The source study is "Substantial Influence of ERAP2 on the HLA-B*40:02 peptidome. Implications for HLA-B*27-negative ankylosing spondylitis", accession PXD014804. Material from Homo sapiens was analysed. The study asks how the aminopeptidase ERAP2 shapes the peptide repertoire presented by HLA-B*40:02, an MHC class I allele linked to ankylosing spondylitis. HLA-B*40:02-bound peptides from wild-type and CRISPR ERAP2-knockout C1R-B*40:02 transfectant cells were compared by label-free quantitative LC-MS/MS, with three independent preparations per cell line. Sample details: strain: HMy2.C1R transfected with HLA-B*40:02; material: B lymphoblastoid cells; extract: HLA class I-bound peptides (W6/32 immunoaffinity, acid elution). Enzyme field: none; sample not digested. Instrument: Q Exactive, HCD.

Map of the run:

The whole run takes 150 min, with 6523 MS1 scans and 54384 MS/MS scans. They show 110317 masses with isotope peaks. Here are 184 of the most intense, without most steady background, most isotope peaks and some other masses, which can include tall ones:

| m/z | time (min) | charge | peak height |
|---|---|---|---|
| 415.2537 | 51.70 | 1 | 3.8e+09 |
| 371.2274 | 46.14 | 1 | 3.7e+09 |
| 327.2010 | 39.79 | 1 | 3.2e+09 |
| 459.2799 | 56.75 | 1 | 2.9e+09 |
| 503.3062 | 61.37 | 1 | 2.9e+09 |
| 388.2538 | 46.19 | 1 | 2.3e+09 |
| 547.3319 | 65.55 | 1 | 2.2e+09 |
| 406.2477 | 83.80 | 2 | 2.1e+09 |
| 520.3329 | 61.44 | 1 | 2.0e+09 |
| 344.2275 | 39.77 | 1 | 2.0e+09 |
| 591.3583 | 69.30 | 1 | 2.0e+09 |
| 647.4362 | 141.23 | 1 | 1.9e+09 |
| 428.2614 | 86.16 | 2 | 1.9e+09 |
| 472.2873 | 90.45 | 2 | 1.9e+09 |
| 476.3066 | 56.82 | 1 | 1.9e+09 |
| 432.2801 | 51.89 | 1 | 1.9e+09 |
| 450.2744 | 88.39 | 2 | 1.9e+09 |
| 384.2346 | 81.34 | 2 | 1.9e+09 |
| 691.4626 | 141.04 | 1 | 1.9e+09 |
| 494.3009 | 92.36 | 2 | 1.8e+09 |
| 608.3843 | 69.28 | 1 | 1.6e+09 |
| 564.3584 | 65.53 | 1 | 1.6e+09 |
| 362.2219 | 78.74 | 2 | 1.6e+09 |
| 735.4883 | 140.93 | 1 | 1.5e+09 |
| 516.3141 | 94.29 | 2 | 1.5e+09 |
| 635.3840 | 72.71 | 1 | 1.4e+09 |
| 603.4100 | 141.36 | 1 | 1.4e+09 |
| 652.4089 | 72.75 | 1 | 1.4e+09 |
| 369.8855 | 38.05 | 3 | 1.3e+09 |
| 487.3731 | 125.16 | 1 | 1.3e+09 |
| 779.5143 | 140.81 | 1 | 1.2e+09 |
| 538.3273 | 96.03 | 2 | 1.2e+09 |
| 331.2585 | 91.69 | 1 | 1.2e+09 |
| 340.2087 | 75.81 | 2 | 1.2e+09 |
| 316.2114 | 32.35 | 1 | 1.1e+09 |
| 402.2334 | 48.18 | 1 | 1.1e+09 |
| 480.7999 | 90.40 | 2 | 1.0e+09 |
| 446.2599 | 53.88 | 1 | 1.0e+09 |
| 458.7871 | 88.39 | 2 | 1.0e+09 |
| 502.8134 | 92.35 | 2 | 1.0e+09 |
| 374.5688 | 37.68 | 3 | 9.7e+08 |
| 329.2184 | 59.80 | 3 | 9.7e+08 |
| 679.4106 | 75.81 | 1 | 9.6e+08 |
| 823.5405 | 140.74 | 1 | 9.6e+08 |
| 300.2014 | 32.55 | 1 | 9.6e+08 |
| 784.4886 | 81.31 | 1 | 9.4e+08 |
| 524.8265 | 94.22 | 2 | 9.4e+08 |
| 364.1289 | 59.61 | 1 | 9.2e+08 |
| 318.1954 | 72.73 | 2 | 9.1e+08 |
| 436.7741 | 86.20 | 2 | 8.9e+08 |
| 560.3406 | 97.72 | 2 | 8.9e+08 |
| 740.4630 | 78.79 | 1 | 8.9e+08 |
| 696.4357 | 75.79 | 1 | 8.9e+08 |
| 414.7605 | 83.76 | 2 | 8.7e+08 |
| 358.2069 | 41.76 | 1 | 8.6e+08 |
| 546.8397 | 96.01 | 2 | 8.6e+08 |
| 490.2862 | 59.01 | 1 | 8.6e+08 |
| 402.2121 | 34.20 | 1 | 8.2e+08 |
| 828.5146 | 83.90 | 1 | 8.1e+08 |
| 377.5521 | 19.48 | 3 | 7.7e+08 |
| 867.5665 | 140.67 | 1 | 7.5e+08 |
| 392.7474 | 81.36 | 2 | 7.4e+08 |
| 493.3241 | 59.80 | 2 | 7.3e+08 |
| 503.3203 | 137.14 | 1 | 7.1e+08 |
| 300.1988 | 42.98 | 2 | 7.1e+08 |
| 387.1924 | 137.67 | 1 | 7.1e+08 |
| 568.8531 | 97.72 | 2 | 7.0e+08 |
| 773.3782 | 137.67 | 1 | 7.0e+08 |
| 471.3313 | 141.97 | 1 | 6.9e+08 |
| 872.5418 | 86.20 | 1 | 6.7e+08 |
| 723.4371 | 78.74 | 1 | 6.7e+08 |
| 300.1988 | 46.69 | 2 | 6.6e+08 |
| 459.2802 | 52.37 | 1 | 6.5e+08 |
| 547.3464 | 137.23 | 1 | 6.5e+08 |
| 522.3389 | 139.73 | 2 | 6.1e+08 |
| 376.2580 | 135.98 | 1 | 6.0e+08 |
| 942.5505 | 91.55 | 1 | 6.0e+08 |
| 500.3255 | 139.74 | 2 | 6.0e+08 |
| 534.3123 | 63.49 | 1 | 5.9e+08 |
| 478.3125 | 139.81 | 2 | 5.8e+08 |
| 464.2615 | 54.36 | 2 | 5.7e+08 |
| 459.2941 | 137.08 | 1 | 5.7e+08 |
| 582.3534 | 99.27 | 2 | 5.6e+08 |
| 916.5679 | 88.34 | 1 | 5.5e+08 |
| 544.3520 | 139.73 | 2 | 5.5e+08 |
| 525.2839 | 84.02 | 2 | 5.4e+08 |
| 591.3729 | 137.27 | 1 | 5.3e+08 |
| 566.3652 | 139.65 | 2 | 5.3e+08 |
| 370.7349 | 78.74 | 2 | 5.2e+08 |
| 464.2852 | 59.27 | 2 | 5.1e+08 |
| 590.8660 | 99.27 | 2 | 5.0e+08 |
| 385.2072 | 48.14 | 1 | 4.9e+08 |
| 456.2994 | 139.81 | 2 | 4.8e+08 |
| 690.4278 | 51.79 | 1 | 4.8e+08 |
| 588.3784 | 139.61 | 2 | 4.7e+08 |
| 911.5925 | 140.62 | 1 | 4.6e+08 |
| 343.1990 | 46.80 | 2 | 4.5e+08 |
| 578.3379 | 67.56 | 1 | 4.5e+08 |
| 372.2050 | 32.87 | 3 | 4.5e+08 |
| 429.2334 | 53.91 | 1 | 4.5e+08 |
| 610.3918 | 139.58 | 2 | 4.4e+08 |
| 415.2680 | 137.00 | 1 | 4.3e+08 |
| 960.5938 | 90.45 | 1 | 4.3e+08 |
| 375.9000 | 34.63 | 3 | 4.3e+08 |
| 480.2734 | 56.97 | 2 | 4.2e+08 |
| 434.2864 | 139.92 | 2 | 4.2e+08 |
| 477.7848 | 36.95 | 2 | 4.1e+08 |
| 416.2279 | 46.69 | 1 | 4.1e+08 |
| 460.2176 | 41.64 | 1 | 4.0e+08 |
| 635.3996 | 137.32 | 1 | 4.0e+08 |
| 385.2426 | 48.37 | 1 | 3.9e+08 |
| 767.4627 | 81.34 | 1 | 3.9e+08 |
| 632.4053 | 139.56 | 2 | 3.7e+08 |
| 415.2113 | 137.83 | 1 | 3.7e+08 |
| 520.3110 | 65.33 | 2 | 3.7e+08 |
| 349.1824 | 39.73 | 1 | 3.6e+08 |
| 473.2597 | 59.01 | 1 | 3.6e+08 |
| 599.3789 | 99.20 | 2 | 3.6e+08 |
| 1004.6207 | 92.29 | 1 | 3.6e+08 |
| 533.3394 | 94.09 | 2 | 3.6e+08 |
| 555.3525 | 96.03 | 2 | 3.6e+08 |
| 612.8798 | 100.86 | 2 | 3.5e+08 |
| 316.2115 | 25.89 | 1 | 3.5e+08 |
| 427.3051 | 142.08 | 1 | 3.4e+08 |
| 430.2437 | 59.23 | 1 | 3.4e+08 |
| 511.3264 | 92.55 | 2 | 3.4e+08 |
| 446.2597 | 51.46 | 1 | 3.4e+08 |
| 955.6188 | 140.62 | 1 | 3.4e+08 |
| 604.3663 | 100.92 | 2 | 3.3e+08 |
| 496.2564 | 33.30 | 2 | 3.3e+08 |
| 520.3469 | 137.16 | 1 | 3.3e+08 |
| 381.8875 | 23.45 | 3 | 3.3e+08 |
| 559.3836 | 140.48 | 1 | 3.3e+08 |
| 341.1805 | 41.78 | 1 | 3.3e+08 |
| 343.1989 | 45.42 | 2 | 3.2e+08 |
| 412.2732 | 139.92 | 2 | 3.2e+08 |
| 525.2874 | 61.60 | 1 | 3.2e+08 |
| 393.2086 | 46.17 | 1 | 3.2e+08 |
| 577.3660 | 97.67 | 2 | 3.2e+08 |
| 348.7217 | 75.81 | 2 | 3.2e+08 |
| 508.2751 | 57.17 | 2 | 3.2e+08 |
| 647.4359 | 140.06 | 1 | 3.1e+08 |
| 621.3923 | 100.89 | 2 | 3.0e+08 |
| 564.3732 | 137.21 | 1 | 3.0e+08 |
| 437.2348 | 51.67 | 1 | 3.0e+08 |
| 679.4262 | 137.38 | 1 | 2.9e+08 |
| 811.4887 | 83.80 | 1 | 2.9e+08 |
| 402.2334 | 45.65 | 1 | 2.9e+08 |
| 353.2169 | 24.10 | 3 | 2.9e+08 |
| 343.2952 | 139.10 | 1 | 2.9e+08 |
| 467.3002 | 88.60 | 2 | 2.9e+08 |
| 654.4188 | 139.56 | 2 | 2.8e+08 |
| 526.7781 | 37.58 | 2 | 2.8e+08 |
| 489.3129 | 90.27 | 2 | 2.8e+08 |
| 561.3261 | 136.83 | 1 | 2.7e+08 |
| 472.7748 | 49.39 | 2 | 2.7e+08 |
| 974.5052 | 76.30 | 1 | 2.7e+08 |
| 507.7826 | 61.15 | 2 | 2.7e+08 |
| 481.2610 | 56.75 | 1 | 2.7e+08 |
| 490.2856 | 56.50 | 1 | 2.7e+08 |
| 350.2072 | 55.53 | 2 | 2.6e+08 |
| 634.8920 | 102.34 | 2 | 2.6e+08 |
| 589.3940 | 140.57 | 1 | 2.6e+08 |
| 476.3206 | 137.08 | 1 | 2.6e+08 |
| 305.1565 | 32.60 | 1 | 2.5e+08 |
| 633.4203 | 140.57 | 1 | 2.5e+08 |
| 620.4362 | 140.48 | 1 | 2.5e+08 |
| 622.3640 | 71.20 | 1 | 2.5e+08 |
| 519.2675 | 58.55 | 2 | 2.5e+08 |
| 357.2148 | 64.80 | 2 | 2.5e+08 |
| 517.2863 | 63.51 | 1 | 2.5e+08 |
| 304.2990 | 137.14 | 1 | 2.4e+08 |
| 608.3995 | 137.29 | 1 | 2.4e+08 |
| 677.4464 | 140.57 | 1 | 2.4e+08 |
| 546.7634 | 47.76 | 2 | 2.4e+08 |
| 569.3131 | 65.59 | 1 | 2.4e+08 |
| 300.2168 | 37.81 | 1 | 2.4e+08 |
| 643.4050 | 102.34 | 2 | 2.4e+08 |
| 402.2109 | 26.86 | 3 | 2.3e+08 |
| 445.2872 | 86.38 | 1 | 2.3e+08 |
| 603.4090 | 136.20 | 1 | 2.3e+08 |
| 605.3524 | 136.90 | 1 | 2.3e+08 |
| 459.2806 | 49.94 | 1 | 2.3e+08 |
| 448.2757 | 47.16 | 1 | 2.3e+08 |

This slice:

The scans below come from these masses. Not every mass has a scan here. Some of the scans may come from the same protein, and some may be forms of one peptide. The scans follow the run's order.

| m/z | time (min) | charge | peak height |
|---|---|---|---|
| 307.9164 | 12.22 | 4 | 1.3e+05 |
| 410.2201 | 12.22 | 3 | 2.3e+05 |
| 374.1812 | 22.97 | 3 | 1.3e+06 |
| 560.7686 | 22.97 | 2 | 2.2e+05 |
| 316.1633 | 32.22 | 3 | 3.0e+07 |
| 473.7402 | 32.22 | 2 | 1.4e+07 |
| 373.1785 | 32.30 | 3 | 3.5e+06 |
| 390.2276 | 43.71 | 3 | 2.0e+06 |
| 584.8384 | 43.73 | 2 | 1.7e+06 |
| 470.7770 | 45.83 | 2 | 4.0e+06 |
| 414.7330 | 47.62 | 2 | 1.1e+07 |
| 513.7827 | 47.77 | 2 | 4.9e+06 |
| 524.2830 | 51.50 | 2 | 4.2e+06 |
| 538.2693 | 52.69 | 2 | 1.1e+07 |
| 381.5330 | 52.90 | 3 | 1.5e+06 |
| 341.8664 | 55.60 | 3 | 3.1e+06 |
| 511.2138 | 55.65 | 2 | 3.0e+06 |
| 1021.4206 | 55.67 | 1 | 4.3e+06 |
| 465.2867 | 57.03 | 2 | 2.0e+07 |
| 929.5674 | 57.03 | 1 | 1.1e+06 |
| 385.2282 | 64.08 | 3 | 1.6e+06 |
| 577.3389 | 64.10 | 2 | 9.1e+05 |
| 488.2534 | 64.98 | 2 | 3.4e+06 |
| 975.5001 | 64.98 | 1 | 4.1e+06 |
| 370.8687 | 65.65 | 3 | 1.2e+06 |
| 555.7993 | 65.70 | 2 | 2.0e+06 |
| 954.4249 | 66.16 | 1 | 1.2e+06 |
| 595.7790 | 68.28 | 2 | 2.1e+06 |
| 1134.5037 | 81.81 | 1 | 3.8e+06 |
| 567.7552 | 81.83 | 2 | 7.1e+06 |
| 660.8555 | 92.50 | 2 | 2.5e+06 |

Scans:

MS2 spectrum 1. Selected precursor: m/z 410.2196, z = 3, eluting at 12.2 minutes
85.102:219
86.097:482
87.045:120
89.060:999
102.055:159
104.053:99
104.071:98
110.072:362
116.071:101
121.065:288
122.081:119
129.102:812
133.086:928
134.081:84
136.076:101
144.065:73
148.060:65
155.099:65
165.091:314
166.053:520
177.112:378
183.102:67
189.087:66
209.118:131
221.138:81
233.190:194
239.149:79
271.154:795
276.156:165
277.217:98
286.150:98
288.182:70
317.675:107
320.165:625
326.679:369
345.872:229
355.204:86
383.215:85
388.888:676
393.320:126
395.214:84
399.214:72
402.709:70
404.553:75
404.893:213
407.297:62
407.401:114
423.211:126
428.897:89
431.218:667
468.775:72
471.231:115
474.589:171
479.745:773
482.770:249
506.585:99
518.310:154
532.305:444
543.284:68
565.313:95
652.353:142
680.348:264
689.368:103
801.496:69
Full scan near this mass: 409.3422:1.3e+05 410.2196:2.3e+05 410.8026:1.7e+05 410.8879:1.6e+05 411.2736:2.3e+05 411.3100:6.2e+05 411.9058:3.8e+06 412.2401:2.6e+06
Peak labels:
  166.053 y1
  286.150 b2
  423.211 b3
  276.156 b4++
  482.770 b8++
  532.305 b9++
  395.214 a3
  388.888 parent-CH4SO+++
  86.097 imm(L/I)
  102.055 imm(E)
  104.053 imm(M)
  110.072 imm(H)
Proposed peptides: {"REHKDKGLVM(ox)": "99%"}

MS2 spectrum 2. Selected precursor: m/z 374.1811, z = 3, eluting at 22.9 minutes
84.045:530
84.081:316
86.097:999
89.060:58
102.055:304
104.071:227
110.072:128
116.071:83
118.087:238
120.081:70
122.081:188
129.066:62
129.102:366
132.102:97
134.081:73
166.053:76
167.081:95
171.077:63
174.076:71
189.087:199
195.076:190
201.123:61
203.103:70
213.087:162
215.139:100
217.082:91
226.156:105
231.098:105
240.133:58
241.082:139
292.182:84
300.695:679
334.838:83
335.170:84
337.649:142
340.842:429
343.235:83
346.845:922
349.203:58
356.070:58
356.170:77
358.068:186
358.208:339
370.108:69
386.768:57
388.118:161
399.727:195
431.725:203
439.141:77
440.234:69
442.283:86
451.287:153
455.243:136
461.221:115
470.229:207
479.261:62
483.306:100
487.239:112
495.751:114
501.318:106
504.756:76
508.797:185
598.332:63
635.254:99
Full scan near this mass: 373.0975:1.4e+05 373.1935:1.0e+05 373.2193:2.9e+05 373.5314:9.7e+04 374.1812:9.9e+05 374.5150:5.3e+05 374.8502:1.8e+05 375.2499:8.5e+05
Peak labels:
  118.087 y1
  343.235 y3
  300.695 y5++
  358.208 y6++
  431.725 y7++
  292.182 y5-NH3++
  349.203 y6-H2O++
  399.727 y7-CH4SO++
  487.239 y8-H2O++
  241.082 b2-H2O
  388.118 b3-H2O
  102.055 a1
  231.098 a2
  483.306 int(TRPK)
  84.045 imm(E-H2O)
  84.081 imm(K-NH3)
Proposed peptides: {"EEM(ox)DTRPKV": "99%"}

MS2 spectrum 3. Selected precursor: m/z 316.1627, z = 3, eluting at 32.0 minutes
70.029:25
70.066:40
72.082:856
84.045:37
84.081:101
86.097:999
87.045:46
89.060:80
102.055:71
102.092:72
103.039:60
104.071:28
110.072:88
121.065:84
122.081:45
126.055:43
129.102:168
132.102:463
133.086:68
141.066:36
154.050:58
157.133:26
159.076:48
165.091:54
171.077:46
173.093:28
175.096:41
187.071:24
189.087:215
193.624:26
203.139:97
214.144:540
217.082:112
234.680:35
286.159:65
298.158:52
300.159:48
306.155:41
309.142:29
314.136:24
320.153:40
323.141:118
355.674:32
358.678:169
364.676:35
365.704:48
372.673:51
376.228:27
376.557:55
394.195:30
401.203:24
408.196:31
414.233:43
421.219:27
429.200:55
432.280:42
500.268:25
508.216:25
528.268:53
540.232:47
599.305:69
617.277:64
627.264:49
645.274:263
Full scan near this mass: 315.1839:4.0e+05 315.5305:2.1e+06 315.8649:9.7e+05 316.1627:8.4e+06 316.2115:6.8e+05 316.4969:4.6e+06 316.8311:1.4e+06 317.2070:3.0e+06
Peak labels:
  132.102 y1
  203.139 y2
  365.704 y7++
  217.082 b2
  508.216 b5
  645.274 b6
  323.141 b6++
  372.673 b7++
  408.196 b8++
  421.219 y8-H2O++
  627.264 b6-H2O
  314.136 b6-H2O++
  189.087 a2
  617.277 a6
  159.076 int(EG-CO)
  187.071 int(EG)
  429.200 int(GPHH)
  70.066 imm(P)
  72.082 imm(V)
  84.045 imm(E-H2O)
  86.097 imm(L/I)
  102.055 imm(E)
  110.072 imm(H)
Proposed peptides: {"SEGPHHVAL": "99%"}

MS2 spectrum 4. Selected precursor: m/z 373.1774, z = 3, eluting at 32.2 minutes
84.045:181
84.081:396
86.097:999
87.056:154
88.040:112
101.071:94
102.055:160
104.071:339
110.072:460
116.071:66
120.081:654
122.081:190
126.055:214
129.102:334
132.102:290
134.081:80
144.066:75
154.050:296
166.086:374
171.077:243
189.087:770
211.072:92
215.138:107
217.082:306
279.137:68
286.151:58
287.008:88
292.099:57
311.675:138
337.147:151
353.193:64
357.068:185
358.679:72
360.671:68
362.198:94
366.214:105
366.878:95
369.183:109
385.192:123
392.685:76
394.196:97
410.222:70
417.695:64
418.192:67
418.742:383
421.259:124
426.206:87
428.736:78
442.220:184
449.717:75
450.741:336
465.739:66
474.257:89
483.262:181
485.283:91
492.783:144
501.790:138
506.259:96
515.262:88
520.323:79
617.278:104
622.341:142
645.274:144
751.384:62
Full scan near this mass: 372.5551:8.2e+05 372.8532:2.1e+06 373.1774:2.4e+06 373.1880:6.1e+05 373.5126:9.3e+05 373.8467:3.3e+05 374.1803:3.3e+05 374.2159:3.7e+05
Peak labels:
  166.086 y1
  369.183 b6++
  426.206 b7++
  360.671 b6-NH3++
  417.695 b7-NH3++
  84.045 imm(E-H2O)
  84.081 imm(K-NH3)
  87.056 imm(N)
  88.040 imm(D)
  101.071 imm(Q)
  102.055 imm(E)
  110.072 imm(H)
  120.081 imm(F)
  418.192 b7-NH3++ 13C
Proposed peptides: {"KEHDVQNTF": "75%"}

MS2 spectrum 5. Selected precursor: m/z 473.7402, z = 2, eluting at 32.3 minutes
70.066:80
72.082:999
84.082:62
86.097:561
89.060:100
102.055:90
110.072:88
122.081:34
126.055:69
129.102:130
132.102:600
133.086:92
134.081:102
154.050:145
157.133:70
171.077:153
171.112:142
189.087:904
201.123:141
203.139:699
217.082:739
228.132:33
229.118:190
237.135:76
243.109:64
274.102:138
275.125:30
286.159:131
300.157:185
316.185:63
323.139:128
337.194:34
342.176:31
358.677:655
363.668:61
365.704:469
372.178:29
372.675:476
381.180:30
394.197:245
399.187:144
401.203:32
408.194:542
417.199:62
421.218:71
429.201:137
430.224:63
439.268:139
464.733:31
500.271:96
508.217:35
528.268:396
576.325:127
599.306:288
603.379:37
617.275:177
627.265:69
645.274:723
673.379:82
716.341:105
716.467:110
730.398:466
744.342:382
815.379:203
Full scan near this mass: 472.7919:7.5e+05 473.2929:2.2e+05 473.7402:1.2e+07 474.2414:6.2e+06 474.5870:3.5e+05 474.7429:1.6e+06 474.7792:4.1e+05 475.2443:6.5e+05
Same neutral mass as scan 3, at another charge and at about the same time. The peaks in common include scan 3's b5, b6, b6++, b7++, b8++, y1, y2 and y7++.
Peak labels:
  132.102 y1
  203.139 y2
  439.268 y4
  576.325 y5
  673.379 y6
  337.194 y6++
  730.398 y7
  365.704 y7++
  430.224 y8++
  217.082 b2
  274.102 b3
  508.217 b5
  645.274 b6
  323.139 b6++
  744.342 b7
  372.675 b7++
  815.379 b8
  408.194 b8++
  421.218 y8-H2O++
  627.265 b6-H2O
  363.668 b7-H2O++
  399.187 b8-H2O++
  189.087 a2
  617.275 a6
  464.733 parent-H2O++
  171.112 int(VA)
  237.135 int(HV)
  275.125 int(HH)
  372.178 int(PHH)
  429.201 int(GPHH)
  70.066 imm(P)
  72.082 imm(V)
  86.097 imm(L/I)
  102.055 imm(E)
  110.072 imm(H)
Proposed peptides: {"SEGPHHVAL": "99%"}

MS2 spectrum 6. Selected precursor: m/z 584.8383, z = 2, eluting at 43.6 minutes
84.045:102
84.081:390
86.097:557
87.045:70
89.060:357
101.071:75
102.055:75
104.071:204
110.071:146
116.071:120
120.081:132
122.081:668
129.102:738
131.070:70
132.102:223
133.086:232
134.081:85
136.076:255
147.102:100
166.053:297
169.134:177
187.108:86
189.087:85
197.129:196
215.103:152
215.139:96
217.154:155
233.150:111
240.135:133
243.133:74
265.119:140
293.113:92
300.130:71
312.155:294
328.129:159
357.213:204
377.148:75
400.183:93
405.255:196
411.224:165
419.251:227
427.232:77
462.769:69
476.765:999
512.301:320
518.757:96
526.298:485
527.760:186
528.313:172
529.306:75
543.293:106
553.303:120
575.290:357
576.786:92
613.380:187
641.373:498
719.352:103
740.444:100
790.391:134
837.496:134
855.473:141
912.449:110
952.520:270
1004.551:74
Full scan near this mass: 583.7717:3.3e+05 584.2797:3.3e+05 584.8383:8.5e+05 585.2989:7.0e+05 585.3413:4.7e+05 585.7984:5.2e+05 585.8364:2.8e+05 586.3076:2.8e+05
Peak labels:
  217.154 y2
  641.373 b5
  837.496 b7
  419.251 b7++
  952.520 b8
  476.765 b8++
  526.298 b9++
  613.380 a5
  312.155 int(PVD)
  411.224 int(VPVD)
  84.045 imm(E-H2O)
  84.081 imm(K-NH3)
  101.071 imm(Q)
  102.055 imm(E)
Proposed peptides: {"REKQVPVDVV": "90%"}

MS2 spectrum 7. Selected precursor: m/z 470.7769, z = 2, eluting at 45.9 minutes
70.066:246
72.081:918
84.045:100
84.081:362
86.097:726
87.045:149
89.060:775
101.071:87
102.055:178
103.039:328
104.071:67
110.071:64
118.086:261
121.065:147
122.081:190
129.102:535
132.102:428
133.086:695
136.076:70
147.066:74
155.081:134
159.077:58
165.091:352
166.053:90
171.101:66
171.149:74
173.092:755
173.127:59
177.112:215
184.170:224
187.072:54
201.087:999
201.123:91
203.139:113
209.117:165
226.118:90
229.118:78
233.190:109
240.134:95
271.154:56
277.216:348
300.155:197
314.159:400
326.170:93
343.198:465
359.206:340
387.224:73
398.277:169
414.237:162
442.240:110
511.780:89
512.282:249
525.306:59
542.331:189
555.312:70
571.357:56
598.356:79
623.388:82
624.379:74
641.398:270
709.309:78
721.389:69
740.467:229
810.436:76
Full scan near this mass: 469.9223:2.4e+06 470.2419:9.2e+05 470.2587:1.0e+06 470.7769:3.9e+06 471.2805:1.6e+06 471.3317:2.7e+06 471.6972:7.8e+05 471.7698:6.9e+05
Peak labels:
  118.086 y1
  343.198 y3
  414.237 y4
  542.331 y5
  641.398 y6
  740.467 y7
  201.087 b2
  300.155 b3
  598.356 b6
  229.118 y2-NH3
  326.170 y3-NH3
  525.306 y5-NH3
  173.092 a2
  398.277 int(VVKA)
  70.066 imm(P)
  72.081 imm(V)
  84.045 imm(E-H2O)
  84.081 imm(K-NH3)
  101.071 imm(Q)
  102.055 imm(E)
Proposed peptides: {"AEVVKAPQV": "99%"}

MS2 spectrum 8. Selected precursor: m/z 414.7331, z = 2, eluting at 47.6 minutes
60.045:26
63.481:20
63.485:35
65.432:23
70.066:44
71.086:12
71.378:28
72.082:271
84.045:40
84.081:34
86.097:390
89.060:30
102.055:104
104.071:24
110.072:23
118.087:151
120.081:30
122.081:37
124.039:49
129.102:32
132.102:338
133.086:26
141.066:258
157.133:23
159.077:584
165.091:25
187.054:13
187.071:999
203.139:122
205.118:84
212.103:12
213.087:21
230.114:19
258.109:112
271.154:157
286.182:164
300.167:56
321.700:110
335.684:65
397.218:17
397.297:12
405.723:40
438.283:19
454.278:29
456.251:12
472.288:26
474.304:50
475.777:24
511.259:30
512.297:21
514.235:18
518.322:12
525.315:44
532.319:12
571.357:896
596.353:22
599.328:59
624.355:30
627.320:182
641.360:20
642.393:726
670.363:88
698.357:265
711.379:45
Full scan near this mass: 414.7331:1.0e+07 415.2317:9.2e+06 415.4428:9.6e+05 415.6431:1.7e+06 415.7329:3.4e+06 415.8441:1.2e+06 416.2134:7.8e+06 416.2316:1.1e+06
Peak labels:
  118.087 y1
  205.118 y2
  474.304 y4
  571.357 y5
  286.182 y5++
  642.393 y6
  321.700 y6++
  187.071 b2
  258.109 b3
  511.259 b5
  711.379 b7
  159.077 a2
  230.114 a3
  405.723 parent-H2O++
  438.283 int(APRI)
  454.278 int(PRIS)
  60.045 imm(S)
  70.066 imm(P)
  72.082 imm(V)
  84.045 imm(E-H2O)
  86.097 imm(L/I)
  102.055 imm(E)
Proposed peptides: {"GEAPRISV": "99%"}

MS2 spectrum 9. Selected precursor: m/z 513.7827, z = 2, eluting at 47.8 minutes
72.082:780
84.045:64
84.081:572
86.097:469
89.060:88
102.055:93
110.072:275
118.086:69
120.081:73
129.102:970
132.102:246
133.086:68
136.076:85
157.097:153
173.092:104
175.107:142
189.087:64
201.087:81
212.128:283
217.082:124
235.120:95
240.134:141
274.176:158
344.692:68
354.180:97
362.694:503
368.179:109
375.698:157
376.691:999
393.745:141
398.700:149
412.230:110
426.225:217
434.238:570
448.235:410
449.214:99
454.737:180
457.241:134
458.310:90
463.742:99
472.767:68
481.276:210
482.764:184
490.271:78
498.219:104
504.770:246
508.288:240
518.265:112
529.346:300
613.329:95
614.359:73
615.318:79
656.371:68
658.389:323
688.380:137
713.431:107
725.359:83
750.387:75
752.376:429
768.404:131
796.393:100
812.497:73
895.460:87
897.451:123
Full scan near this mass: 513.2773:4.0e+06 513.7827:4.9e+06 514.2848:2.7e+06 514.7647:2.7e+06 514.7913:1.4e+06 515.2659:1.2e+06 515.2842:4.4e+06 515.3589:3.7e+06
Peak labels:
  132.102 y1
  458.310 y4
  529.346 y5
  658.389 y6
  393.745 y7++
  498.219 b4
  725.359 b6
  796.393 b7
  398.700 b7++
  895.460 b8
  448.235 b8++
  354.180 b6-H2O++
  84.045 a1
  768.404 a7
  504.770 parent-H2O++
  72.082 imm(V)
  84.081 imm(K-NH3)
  86.097 imm(L/I)
  102.055 imm(E)
Proposed peptides: {"(pyro)-QEKEARAVL": "99%"}

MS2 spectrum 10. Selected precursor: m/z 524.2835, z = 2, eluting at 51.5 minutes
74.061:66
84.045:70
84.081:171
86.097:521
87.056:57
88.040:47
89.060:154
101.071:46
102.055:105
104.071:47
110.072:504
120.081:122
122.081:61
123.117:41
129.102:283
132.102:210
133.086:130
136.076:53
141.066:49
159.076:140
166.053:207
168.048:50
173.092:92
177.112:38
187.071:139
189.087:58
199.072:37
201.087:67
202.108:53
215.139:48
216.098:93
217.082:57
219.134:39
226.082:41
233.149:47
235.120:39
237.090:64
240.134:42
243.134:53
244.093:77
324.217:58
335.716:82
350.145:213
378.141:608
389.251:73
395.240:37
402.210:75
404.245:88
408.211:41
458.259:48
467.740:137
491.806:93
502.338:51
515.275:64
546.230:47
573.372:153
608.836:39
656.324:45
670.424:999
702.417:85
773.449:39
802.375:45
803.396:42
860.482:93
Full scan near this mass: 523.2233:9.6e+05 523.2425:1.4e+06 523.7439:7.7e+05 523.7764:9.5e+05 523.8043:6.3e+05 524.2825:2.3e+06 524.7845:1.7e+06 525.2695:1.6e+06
Peak labels:
  132.102 y1
  233.149 y2
  389.251 y3
  502.338 y4
  573.372 y5
  670.424 y6
  335.716 y6++
  404.245 y7++
  378.141 b3
  546.230 b5
  408.211 b7++
  215.139 y2-H2O
  395.240 y7-H2O++
  84.045 a1
  350.145 a3
  515.275 parent-H2O++
  235.120 int(HP)
  74.061 imm(T)
  86.097 imm(L/I)
  101.071 imm(Q)
  102.055 imm(E)
  110.072 imm(H)
Proposed peptides: {"(pyro)-QEHPAIRTL": "99%"}

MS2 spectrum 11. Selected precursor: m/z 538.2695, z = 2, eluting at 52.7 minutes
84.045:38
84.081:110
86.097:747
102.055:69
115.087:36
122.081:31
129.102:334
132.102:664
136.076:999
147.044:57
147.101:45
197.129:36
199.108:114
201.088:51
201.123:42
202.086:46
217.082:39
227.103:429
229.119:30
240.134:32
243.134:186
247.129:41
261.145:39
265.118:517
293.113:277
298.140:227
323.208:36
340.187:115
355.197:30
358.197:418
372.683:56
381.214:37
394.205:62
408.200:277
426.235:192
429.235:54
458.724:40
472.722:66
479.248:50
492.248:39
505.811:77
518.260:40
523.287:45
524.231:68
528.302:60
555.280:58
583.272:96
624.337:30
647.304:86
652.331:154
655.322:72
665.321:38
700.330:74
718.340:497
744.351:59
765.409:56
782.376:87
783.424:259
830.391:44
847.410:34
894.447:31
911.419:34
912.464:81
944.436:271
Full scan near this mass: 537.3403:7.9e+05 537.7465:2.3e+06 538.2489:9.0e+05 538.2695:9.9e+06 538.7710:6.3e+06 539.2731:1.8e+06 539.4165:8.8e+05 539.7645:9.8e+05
Peak labels:
  132.102 y1
  261.145 y2
  358.197 y3
  429.235 y4
  783.424 y7
  912.464 y8
  293.113 b2
  518.260 b4
  647.304 b5
  718.340 b6
  408.200 b7++
  944.436 b8
  472.722 b8++
  243.134 y2-H2O
  340.187 y3-H2O
  765.409 y7-H2O
  700.330 b6-H2O
  265.118 a2
  199.108 int(PE-CO)
  201.088 int(EA)
  227.103 int(PE)
  298.140 int(PEA)
  355.197 int(EKP)
  426.235 int(KPEA)
  84.045 imm(E-H2O)
  84.081 imm(K-NH3)
  86.097 imm(L/I)
  102.055 imm(E)
  136.076 imm(Y)
Proposed peptides: {"YEKPEAPEL": "99%"}

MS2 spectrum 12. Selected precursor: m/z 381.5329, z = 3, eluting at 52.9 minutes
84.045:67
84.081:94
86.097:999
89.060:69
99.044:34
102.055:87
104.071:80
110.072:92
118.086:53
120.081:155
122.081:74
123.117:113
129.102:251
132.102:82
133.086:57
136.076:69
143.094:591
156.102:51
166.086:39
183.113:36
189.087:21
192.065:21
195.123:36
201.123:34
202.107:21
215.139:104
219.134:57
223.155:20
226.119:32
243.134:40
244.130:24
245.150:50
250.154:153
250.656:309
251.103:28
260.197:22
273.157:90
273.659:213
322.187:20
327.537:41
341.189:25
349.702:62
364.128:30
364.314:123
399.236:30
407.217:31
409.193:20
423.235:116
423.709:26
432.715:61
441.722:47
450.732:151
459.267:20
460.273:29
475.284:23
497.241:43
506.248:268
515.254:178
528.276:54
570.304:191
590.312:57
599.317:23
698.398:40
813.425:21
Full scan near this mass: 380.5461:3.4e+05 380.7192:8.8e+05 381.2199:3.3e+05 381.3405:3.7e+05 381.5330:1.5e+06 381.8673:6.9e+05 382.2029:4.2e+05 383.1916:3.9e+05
Peak labels:
  166.086 y1
  322.187 y2
  423.235 y3
  570.304 y4
  698.398 y5
  349.702 y5++
  813.425 y6
  407.217 y6++
  450.732 y7++
  515.254 y8++
  243.134 b2
  341.189 y5-NH3++
  441.722 y7-H2O++
  506.248 y8-H2O++
  215.139 a2
  244.130 int(DK)
  84.045 imm(E-H2O)
  84.081 imm(K-NH3)
  86.097 imm(L/I)
  102.055 imm(E)
  120.081 imm(F)
Proposed peptides: {"IESDKFTRF": "99%"}

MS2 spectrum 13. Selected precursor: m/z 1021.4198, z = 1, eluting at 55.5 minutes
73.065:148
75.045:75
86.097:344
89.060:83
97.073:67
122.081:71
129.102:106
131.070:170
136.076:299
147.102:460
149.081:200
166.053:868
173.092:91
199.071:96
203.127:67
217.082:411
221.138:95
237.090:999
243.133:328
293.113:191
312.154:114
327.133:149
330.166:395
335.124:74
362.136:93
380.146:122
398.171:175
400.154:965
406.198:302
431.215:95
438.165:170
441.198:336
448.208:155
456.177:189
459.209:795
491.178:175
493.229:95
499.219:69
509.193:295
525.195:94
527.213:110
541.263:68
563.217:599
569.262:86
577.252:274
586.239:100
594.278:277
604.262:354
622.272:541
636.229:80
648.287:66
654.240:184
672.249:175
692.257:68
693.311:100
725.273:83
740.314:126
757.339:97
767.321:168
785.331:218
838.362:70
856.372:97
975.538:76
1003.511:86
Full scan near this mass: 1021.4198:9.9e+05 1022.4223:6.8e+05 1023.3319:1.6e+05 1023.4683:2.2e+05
Peak labels:
  166.053 y1
  237.090 y2
  400.154 y3
  563.217 y4
  692.257 y5
  217.082 b2
  330.166 b3
  459.209 b4
  622.272 b5
  785.331 b6
  856.372 b7
  173.092 y2-CH4SO
  499.219 y4-CH4SO
  441.198 b4-H2O
  604.262 b5-H2O
  767.321 b6-H2O
  838.362 b7-H2O
  431.215 a4
  594.278 a5
  757.339 a6
  243.133 int(EI)
  293.113 int(EY)
  327.133 int(YY)
  398.171 int(YYA)
  406.198 int(IEY)
  438.165 int(EYY-H2O)
  456.177 int(EYY)
  527.213 int(EYYA)
  569.262 int(IEYY)
  86.097 imm(L/I)
  136.076 imm(Y)
Proposed peptides: {"SEIEYYAM(ox)": "99%"}

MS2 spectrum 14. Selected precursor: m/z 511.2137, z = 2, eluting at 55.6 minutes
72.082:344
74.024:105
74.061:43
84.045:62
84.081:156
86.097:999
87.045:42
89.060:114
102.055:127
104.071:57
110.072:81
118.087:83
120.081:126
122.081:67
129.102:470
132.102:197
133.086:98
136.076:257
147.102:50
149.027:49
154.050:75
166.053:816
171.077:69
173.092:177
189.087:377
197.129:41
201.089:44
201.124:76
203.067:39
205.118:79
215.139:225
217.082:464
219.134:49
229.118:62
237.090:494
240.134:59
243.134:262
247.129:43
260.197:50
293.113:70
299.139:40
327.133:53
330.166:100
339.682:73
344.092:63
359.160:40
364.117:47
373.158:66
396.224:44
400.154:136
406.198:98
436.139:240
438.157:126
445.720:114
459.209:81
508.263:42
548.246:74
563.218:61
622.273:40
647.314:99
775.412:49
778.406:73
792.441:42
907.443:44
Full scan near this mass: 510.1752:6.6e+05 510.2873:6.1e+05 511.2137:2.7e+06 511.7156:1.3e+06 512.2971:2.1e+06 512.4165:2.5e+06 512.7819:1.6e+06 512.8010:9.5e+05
Same neutral mass as scan 13, at another charge and at about the same time. Recurring here: scan 13's b2, b3, b4, b5, y1, y2, y3 and y4.
Peak labels:
  166.053 y1
  237.090 y2
  400.154 y3
  563.218 y4
  217.082 b2
  330.166 b3
  459.209 b4
  622.273 b5
  173.092 y2-CH4SO
  189.087 a2
  215.139 int(EI-CO)
  243.134 int(EI)
  293.113 int(EY)
  299.139 int(YY-CO)
  327.133 int(YY)
  406.198 int(IEY)
  84.045 imm(E-H2O)
  86.097 imm(L/I)
  102.055 imm(E)
  136.076 imm(Y)
Proposed peptides: {"SEIEYYAM(ox)": "99%"}

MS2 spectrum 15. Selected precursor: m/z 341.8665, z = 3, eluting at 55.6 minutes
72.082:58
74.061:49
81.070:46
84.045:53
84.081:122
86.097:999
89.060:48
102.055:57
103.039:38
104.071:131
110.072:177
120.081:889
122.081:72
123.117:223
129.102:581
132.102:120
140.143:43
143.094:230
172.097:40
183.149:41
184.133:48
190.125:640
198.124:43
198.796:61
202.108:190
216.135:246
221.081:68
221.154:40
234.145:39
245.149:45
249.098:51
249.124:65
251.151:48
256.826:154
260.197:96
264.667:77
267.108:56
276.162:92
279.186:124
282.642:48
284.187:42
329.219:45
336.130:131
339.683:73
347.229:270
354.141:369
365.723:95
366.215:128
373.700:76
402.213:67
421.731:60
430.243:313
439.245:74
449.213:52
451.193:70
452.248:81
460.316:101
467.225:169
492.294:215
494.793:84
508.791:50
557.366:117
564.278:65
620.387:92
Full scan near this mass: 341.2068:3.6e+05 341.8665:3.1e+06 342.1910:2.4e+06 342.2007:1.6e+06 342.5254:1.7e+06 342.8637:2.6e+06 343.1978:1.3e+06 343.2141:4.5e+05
Peak labels:
  132.102 y1
  260.197 y2
  347.229 y3
  460.316 y4
  557.366 y5
  279.186 y5++
  354.141 b3
  467.225 b4
  564.278 b5
  282.642 b5++
  329.219 y3-H2O
  336.130 b3-H2O
  449.213 b4-H2O
  84.045 imm(E-H2O)
  84.081 imm(K-NH3)
  86.097 imm(L/I)
  102.055 imm(E)
  110.072 imm(H)
Proposed peptides: {"SEHLPLSKL": "99%"}

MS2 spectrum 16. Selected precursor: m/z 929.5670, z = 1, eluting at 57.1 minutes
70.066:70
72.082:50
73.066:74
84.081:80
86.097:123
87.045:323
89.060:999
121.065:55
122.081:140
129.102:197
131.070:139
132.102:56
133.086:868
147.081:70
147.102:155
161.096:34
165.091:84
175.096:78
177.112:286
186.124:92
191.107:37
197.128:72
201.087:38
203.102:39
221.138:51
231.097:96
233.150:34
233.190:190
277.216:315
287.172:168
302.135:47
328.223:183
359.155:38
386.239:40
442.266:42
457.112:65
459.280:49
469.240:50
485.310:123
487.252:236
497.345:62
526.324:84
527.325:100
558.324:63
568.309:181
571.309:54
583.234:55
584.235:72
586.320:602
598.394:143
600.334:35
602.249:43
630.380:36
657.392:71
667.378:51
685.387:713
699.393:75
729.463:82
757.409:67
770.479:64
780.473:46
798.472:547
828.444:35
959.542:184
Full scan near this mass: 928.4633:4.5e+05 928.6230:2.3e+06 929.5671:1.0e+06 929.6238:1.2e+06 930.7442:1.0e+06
Peak labels:
  132.102 y1
  201.087 b2
  302.135 b3
  359.155 b4
  487.252 b5
  586.320 b6
  685.387 b7
  798.472 b8
  469.240 b5-H2O
  568.309 b6-H2O
  667.378 b7-H2O
  558.324 a6
  657.392 a7
  770.479 a8
  287.172 int(TGK)
  386.239 int(TGKV)
  72.082 imm(V)
  84.081 imm(K-NH3)
  86.097 imm(L/I)
Proposed peptides: {"AETGKVVII": "99%"}

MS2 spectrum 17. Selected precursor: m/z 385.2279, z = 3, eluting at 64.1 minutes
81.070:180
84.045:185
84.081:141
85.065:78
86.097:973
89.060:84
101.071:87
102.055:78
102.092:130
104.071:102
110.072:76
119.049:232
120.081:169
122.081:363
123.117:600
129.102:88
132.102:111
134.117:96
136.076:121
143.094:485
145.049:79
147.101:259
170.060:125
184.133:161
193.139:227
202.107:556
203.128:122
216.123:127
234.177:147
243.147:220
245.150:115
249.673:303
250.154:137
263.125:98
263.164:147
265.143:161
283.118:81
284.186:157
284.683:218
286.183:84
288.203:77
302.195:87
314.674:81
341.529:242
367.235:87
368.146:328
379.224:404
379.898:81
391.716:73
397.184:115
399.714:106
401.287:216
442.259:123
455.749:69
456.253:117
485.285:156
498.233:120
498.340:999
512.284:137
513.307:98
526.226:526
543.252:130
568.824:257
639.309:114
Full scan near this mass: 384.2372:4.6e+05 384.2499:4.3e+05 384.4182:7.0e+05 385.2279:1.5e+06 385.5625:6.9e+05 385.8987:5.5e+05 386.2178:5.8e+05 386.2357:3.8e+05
Peak labels:
  132.102 y1
  288.203 y2
  401.287 y3
  498.340 y4
  249.673 y4++
  513.307 y8++
  543.252 b4
  397.184 b3-NH3
  526.226 b4-NH3
  263.125 b4-H2O++
  639.309 b5-NH3
  101.071 a1
  379.224 parent-H2O+++
  84.045 imm(E-H2O)
  86.097 imm(L/I)
  102.055 imm(E)
Proposed peptides: {"QERELPLRL": "99%"}

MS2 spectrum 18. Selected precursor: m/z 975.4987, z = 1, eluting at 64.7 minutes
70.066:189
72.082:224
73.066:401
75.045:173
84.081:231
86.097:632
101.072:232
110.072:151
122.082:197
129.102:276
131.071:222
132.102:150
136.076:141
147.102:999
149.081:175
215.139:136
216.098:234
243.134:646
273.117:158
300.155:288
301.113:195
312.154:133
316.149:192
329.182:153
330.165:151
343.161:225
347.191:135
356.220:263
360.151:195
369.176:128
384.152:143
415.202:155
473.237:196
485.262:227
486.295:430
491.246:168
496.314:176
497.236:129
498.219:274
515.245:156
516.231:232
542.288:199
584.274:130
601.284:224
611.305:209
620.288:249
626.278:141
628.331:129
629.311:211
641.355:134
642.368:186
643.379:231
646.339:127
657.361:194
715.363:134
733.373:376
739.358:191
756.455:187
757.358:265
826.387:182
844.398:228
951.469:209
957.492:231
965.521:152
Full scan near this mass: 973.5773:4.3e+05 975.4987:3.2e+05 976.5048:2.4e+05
Peak labels:
  132.102 y1
  347.191 y3
  491.246 y5
  620.288 y6
  733.373 y7
  243.134 b2
  356.220 b3
  485.262 b4
  542.288 b5
  629.311 b6
  757.358 b7
  844.398 b8
  329.182 y3-H2O
  473.237 y5-H2O
  715.363 y7-H2O
  611.305 b6-H2O
  739.358 b7-H2O
  826.387 b8-H2O
  215.139 a2
  957.492 parent-H2O
  273.117 int(GSQ)
  300.155 int(LEG)
  360.151 int(GSQS)
  86.097 imm(L/I)
  101.072 imm(Q)
Proposed peptides: {"IELEGSQSL": "99%"}

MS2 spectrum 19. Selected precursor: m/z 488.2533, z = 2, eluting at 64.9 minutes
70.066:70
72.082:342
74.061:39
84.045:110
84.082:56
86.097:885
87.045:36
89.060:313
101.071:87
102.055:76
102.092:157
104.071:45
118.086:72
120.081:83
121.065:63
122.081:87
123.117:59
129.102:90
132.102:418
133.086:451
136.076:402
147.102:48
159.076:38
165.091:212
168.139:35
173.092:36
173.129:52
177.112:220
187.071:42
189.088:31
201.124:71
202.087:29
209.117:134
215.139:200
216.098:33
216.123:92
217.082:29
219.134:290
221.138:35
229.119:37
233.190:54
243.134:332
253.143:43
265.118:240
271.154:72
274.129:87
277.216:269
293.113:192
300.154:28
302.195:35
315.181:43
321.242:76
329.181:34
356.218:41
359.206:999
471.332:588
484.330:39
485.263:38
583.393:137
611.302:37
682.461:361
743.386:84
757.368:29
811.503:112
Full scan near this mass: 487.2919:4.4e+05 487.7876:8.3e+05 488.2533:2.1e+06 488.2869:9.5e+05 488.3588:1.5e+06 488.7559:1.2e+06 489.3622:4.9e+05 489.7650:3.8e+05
Same neutral mass as scan 18, in a different charge state and at about the same time. Shared peaks include scan 18's b2, b3, b4, b7 and y1.
Peak labels:
  132.102 y1
  219.134 y2
  243.134 b2
  356.218 b3
  485.263 b4
  757.368 b7
  201.124 y2-H2O
  329.181 y3-H2O
  611.302 b6-H2O
  215.139 a2
  300.154 int(LEG)
  84.045 imm(E-H2O)
  86.097 imm(L/I)
  101.071 imm(Q)
  102.055 imm(E)
Proposed peptides: {"IELEGSQSL": "98%"}

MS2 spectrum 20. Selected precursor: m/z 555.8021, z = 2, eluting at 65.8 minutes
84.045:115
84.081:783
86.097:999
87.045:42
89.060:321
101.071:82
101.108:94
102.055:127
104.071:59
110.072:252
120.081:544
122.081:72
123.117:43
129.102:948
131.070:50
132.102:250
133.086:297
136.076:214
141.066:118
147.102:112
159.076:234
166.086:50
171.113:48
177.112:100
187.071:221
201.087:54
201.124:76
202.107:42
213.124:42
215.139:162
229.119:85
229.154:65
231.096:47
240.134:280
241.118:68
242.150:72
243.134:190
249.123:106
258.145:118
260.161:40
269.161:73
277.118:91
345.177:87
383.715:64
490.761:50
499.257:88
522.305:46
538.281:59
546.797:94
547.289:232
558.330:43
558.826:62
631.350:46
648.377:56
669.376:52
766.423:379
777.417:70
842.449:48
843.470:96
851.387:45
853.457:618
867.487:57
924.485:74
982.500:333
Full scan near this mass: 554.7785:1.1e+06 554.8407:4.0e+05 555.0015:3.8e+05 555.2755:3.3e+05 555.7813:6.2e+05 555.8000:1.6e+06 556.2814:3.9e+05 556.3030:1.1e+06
Peak labels:
  132.102 y1
  522.305 y4
  669.376 y5
  766.423 y6
  383.715 y6++
  853.457 y7
  982.500 y8
  258.145 b2
  345.177 b3
  201.124 y2-H2O
  240.134 b2-H2O
  241.118 b2-NH3
  101.108 a1
  546.797 parent-H2O++
  547.289 parent-NH3++
  84.045 imm(E-H2O)
  84.081 imm(K-NH3)
  86.097 imm(L/I)
  102.055 imm(E)
  120.081 imm(F)
Proposed peptides: {"KESPFFRSL": "99%"}

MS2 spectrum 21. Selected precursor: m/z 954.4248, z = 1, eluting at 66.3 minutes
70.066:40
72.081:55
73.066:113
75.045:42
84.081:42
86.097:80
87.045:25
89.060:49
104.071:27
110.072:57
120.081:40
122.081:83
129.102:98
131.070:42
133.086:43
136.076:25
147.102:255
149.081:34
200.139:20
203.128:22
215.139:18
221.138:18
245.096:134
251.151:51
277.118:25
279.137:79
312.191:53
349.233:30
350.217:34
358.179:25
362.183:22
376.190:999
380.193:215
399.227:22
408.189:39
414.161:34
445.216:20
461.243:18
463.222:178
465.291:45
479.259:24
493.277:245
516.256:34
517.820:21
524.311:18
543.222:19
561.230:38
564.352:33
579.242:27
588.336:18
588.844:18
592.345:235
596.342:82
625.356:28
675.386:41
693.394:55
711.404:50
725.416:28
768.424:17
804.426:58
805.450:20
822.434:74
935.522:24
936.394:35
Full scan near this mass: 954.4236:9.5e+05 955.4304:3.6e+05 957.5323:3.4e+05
Peak labels:
  279.137 y2
  376.190 y3
  463.222 y4
  579.242 b6
  215.139 y2-CH4SO
  312.191 y3-CH4SO
  358.179 y3-H2O
  399.227 y4-CH4SO
  445.216 y4-H2O
  516.256 y5-H2O
  561.230 b6-H2O
  70.066 imm(P)
  86.097 imm(L/I)
  120.081 imm(F)
Proposed peptides: {"GEFSASPM(ox)L": "90%"}

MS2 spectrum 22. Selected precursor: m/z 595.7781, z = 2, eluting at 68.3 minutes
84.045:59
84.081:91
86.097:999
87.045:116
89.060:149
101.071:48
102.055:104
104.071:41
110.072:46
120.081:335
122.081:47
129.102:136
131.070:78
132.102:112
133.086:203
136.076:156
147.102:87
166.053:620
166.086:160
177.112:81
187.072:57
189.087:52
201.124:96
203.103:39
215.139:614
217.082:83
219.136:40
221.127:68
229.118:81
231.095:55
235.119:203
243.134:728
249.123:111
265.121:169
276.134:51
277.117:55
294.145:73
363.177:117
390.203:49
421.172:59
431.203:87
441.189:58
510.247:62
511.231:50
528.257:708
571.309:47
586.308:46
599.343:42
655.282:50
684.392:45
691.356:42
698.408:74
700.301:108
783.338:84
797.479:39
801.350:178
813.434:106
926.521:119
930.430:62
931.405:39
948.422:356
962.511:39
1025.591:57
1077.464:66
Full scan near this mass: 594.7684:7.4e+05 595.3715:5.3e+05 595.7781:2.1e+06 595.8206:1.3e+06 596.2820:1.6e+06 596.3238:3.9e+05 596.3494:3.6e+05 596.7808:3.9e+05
Peak labels:
  166.086 y1
  294.145 y2
  431.203 y3
  528.257 y4
  700.301 y6
  801.350 y7
  948.422 y8
  1077.464 y9
  243.134 b2
  390.203 b3
  276.134 y2-H2O
  277.117 y2-NH3
  510.247 y4-H2O
  511.231 y4-NH3
  783.338 y7-H2O
  215.139 a2
  221.127 int(FT-CO)
  235.119 int(PH)
  249.123 int(FT)
  363.177 int(PHQ)
  421.172 int(FTGD)
  84.045 imm(E-H2O)
  86.097 imm(L/I)
  101.071 imm(Q)
  102.055 imm(E)
  110.072 imm(H)
  120.081 imm(F)
Proposed peptides: {"IEFTGDPHQF": "99%"}
Probably co-isolated: VEVKDIELVM(ox), charge 2, m/z 595.82; its peaks: y1 166.053, b2 229.118, y2 265.121, b5 571.309, b6 684.392, b7 813.434, b8 926.521, b9 1025.591

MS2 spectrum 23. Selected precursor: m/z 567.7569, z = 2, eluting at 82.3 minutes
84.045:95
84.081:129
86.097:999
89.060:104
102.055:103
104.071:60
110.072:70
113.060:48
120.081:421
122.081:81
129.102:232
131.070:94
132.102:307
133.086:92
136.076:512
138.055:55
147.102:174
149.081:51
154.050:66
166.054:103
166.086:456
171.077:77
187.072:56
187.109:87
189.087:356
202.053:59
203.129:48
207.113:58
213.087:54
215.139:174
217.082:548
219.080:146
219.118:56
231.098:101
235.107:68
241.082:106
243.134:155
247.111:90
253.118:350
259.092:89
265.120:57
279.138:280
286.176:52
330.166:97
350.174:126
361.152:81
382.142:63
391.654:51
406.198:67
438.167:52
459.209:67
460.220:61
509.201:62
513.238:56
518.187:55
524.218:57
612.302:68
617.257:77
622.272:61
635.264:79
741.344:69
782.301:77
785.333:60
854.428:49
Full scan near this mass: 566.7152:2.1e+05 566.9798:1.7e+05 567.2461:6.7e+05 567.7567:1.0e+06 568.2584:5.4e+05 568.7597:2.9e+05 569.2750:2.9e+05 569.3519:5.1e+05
Compared with scan 14, this peptide measures about 113.09 Da heavier. Recurring here: scan 14's b2, b3, b4 and b5. Moved by the same mass: scan 14's y1 to 279.138 (y2 here), y2 to 350.174 (y3 here), y3 to 513.238 (y4 here).
Peak labels:
  132.102 y1
  279.138 y2
  350.174 y3
  513.238 y4
  217.082 b2
  330.166 b3
  459.209 b4
  622.272 b5
  785.333 b6
  215.139 y2-CH4SO
  286.176 y3-CH4SO
  612.302 y5-CH4SO
  741.344 y6-CH4SO
  854.428 y7-CH4SO
  189.087 a2
  382.142 int(YAM(ox))
  406.198 int(IEY)
  84.045 imm(E-H2O)
  86.097 imm(L/I)
  102.055 imm(E)
  136.076 imm(Y)
Proposed peptides: {"SEIEYYAM(ox)L": "99%"}

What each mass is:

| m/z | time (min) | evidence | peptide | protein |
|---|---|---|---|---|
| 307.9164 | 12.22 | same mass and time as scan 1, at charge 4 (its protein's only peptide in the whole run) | REHKDKGLVM(ox) | ZNF687 (rests on one peptide) |
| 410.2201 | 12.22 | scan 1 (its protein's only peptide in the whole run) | REHKDKGLVM(ox) | ZNF687 (rests on one peptide) |
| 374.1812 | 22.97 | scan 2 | EEM(ox)DTRPKV | SLC12A6 |
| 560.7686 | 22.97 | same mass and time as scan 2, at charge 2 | EEM(ox)DTRPKV | SLC12A6 |
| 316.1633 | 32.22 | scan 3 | SEGPHHVAL | OPA1 |
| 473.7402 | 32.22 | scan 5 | SEGPHHVAL | OPA1 |
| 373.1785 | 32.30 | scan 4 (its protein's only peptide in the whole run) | KEHDVQNTF (uncertain) | CBR4, if the peptide is right (rests on one peptide) |
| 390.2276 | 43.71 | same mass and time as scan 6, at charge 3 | REKQVPVDVV | EIF3B |
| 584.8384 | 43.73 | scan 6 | REKQVPVDVV | EIF3B |
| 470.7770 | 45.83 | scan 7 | AEVVKAPQV | DKC1 |
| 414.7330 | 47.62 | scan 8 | GEAPRISV | EIF3B |
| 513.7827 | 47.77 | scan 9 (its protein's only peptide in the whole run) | (pyro)-QEKEARAVL | EXOSC5 (rests on one peptide) |
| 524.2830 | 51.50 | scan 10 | (pyro)-QEHPAIRTL | RANBP6 |
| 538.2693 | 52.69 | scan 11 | YEKPEAPEL | PAPSS1 |
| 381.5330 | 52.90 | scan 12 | IESDKFTRF | GRK2 |
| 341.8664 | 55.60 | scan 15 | SEHLPLSKL | DIS3 |
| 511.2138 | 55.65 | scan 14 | SEIEYYAM(ox) | RPL30 |
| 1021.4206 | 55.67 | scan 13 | SEIEYYAM(ox) | RPL30 |
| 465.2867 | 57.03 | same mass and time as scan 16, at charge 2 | AETGKVVII | NUP210 |
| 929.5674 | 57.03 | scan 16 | AETGKVVII | NUP210 |
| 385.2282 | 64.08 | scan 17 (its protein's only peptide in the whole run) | QERELPLRL | BAHD1 (rests on one peptide) |
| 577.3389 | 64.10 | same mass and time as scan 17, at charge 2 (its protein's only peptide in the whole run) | QERELPLRL | BAHD1 (rests on one peptide) |
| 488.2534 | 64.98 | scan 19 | IELEGSQSL | ABR |
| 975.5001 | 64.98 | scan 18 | IELEGSQSL | ABR |
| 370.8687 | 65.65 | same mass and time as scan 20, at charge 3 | KESPFFRSL | GRK2 |
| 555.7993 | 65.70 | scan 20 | KESPFFRSL | GRK2 |
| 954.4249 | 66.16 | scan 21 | GEFSASPM(ox)L | SRRM2 |
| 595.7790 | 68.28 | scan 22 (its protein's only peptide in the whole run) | IEFTGDPHQF | UBE4A (rests on one peptide) |
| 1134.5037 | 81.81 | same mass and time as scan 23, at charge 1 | SEIEYYAM(ox)L | RPL30 |
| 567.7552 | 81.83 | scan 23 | SEIEYYAM(ox)L | RPL30 |
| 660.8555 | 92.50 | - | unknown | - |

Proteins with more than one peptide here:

- Scans 6 and 8: 2 peptides of Eukaryotic translation initiation factor 3 subunit B (EIF3B, P55884). These scans cover residues 550-559 and 582-589 of its 814 residues.
- Scans 12 and 20: 2 peptides of Beta-adrenergic receptor kinase 1 (GRK2, P25098). These scans cover residues 166-174 and 448-456 of its 689 residues.
- Scans 13, 14 and 23: 2 peptides of Large ribosomal subunit protein eL30 (RPL30, P62888). These scans cover residues 58-66 of its 115 residues.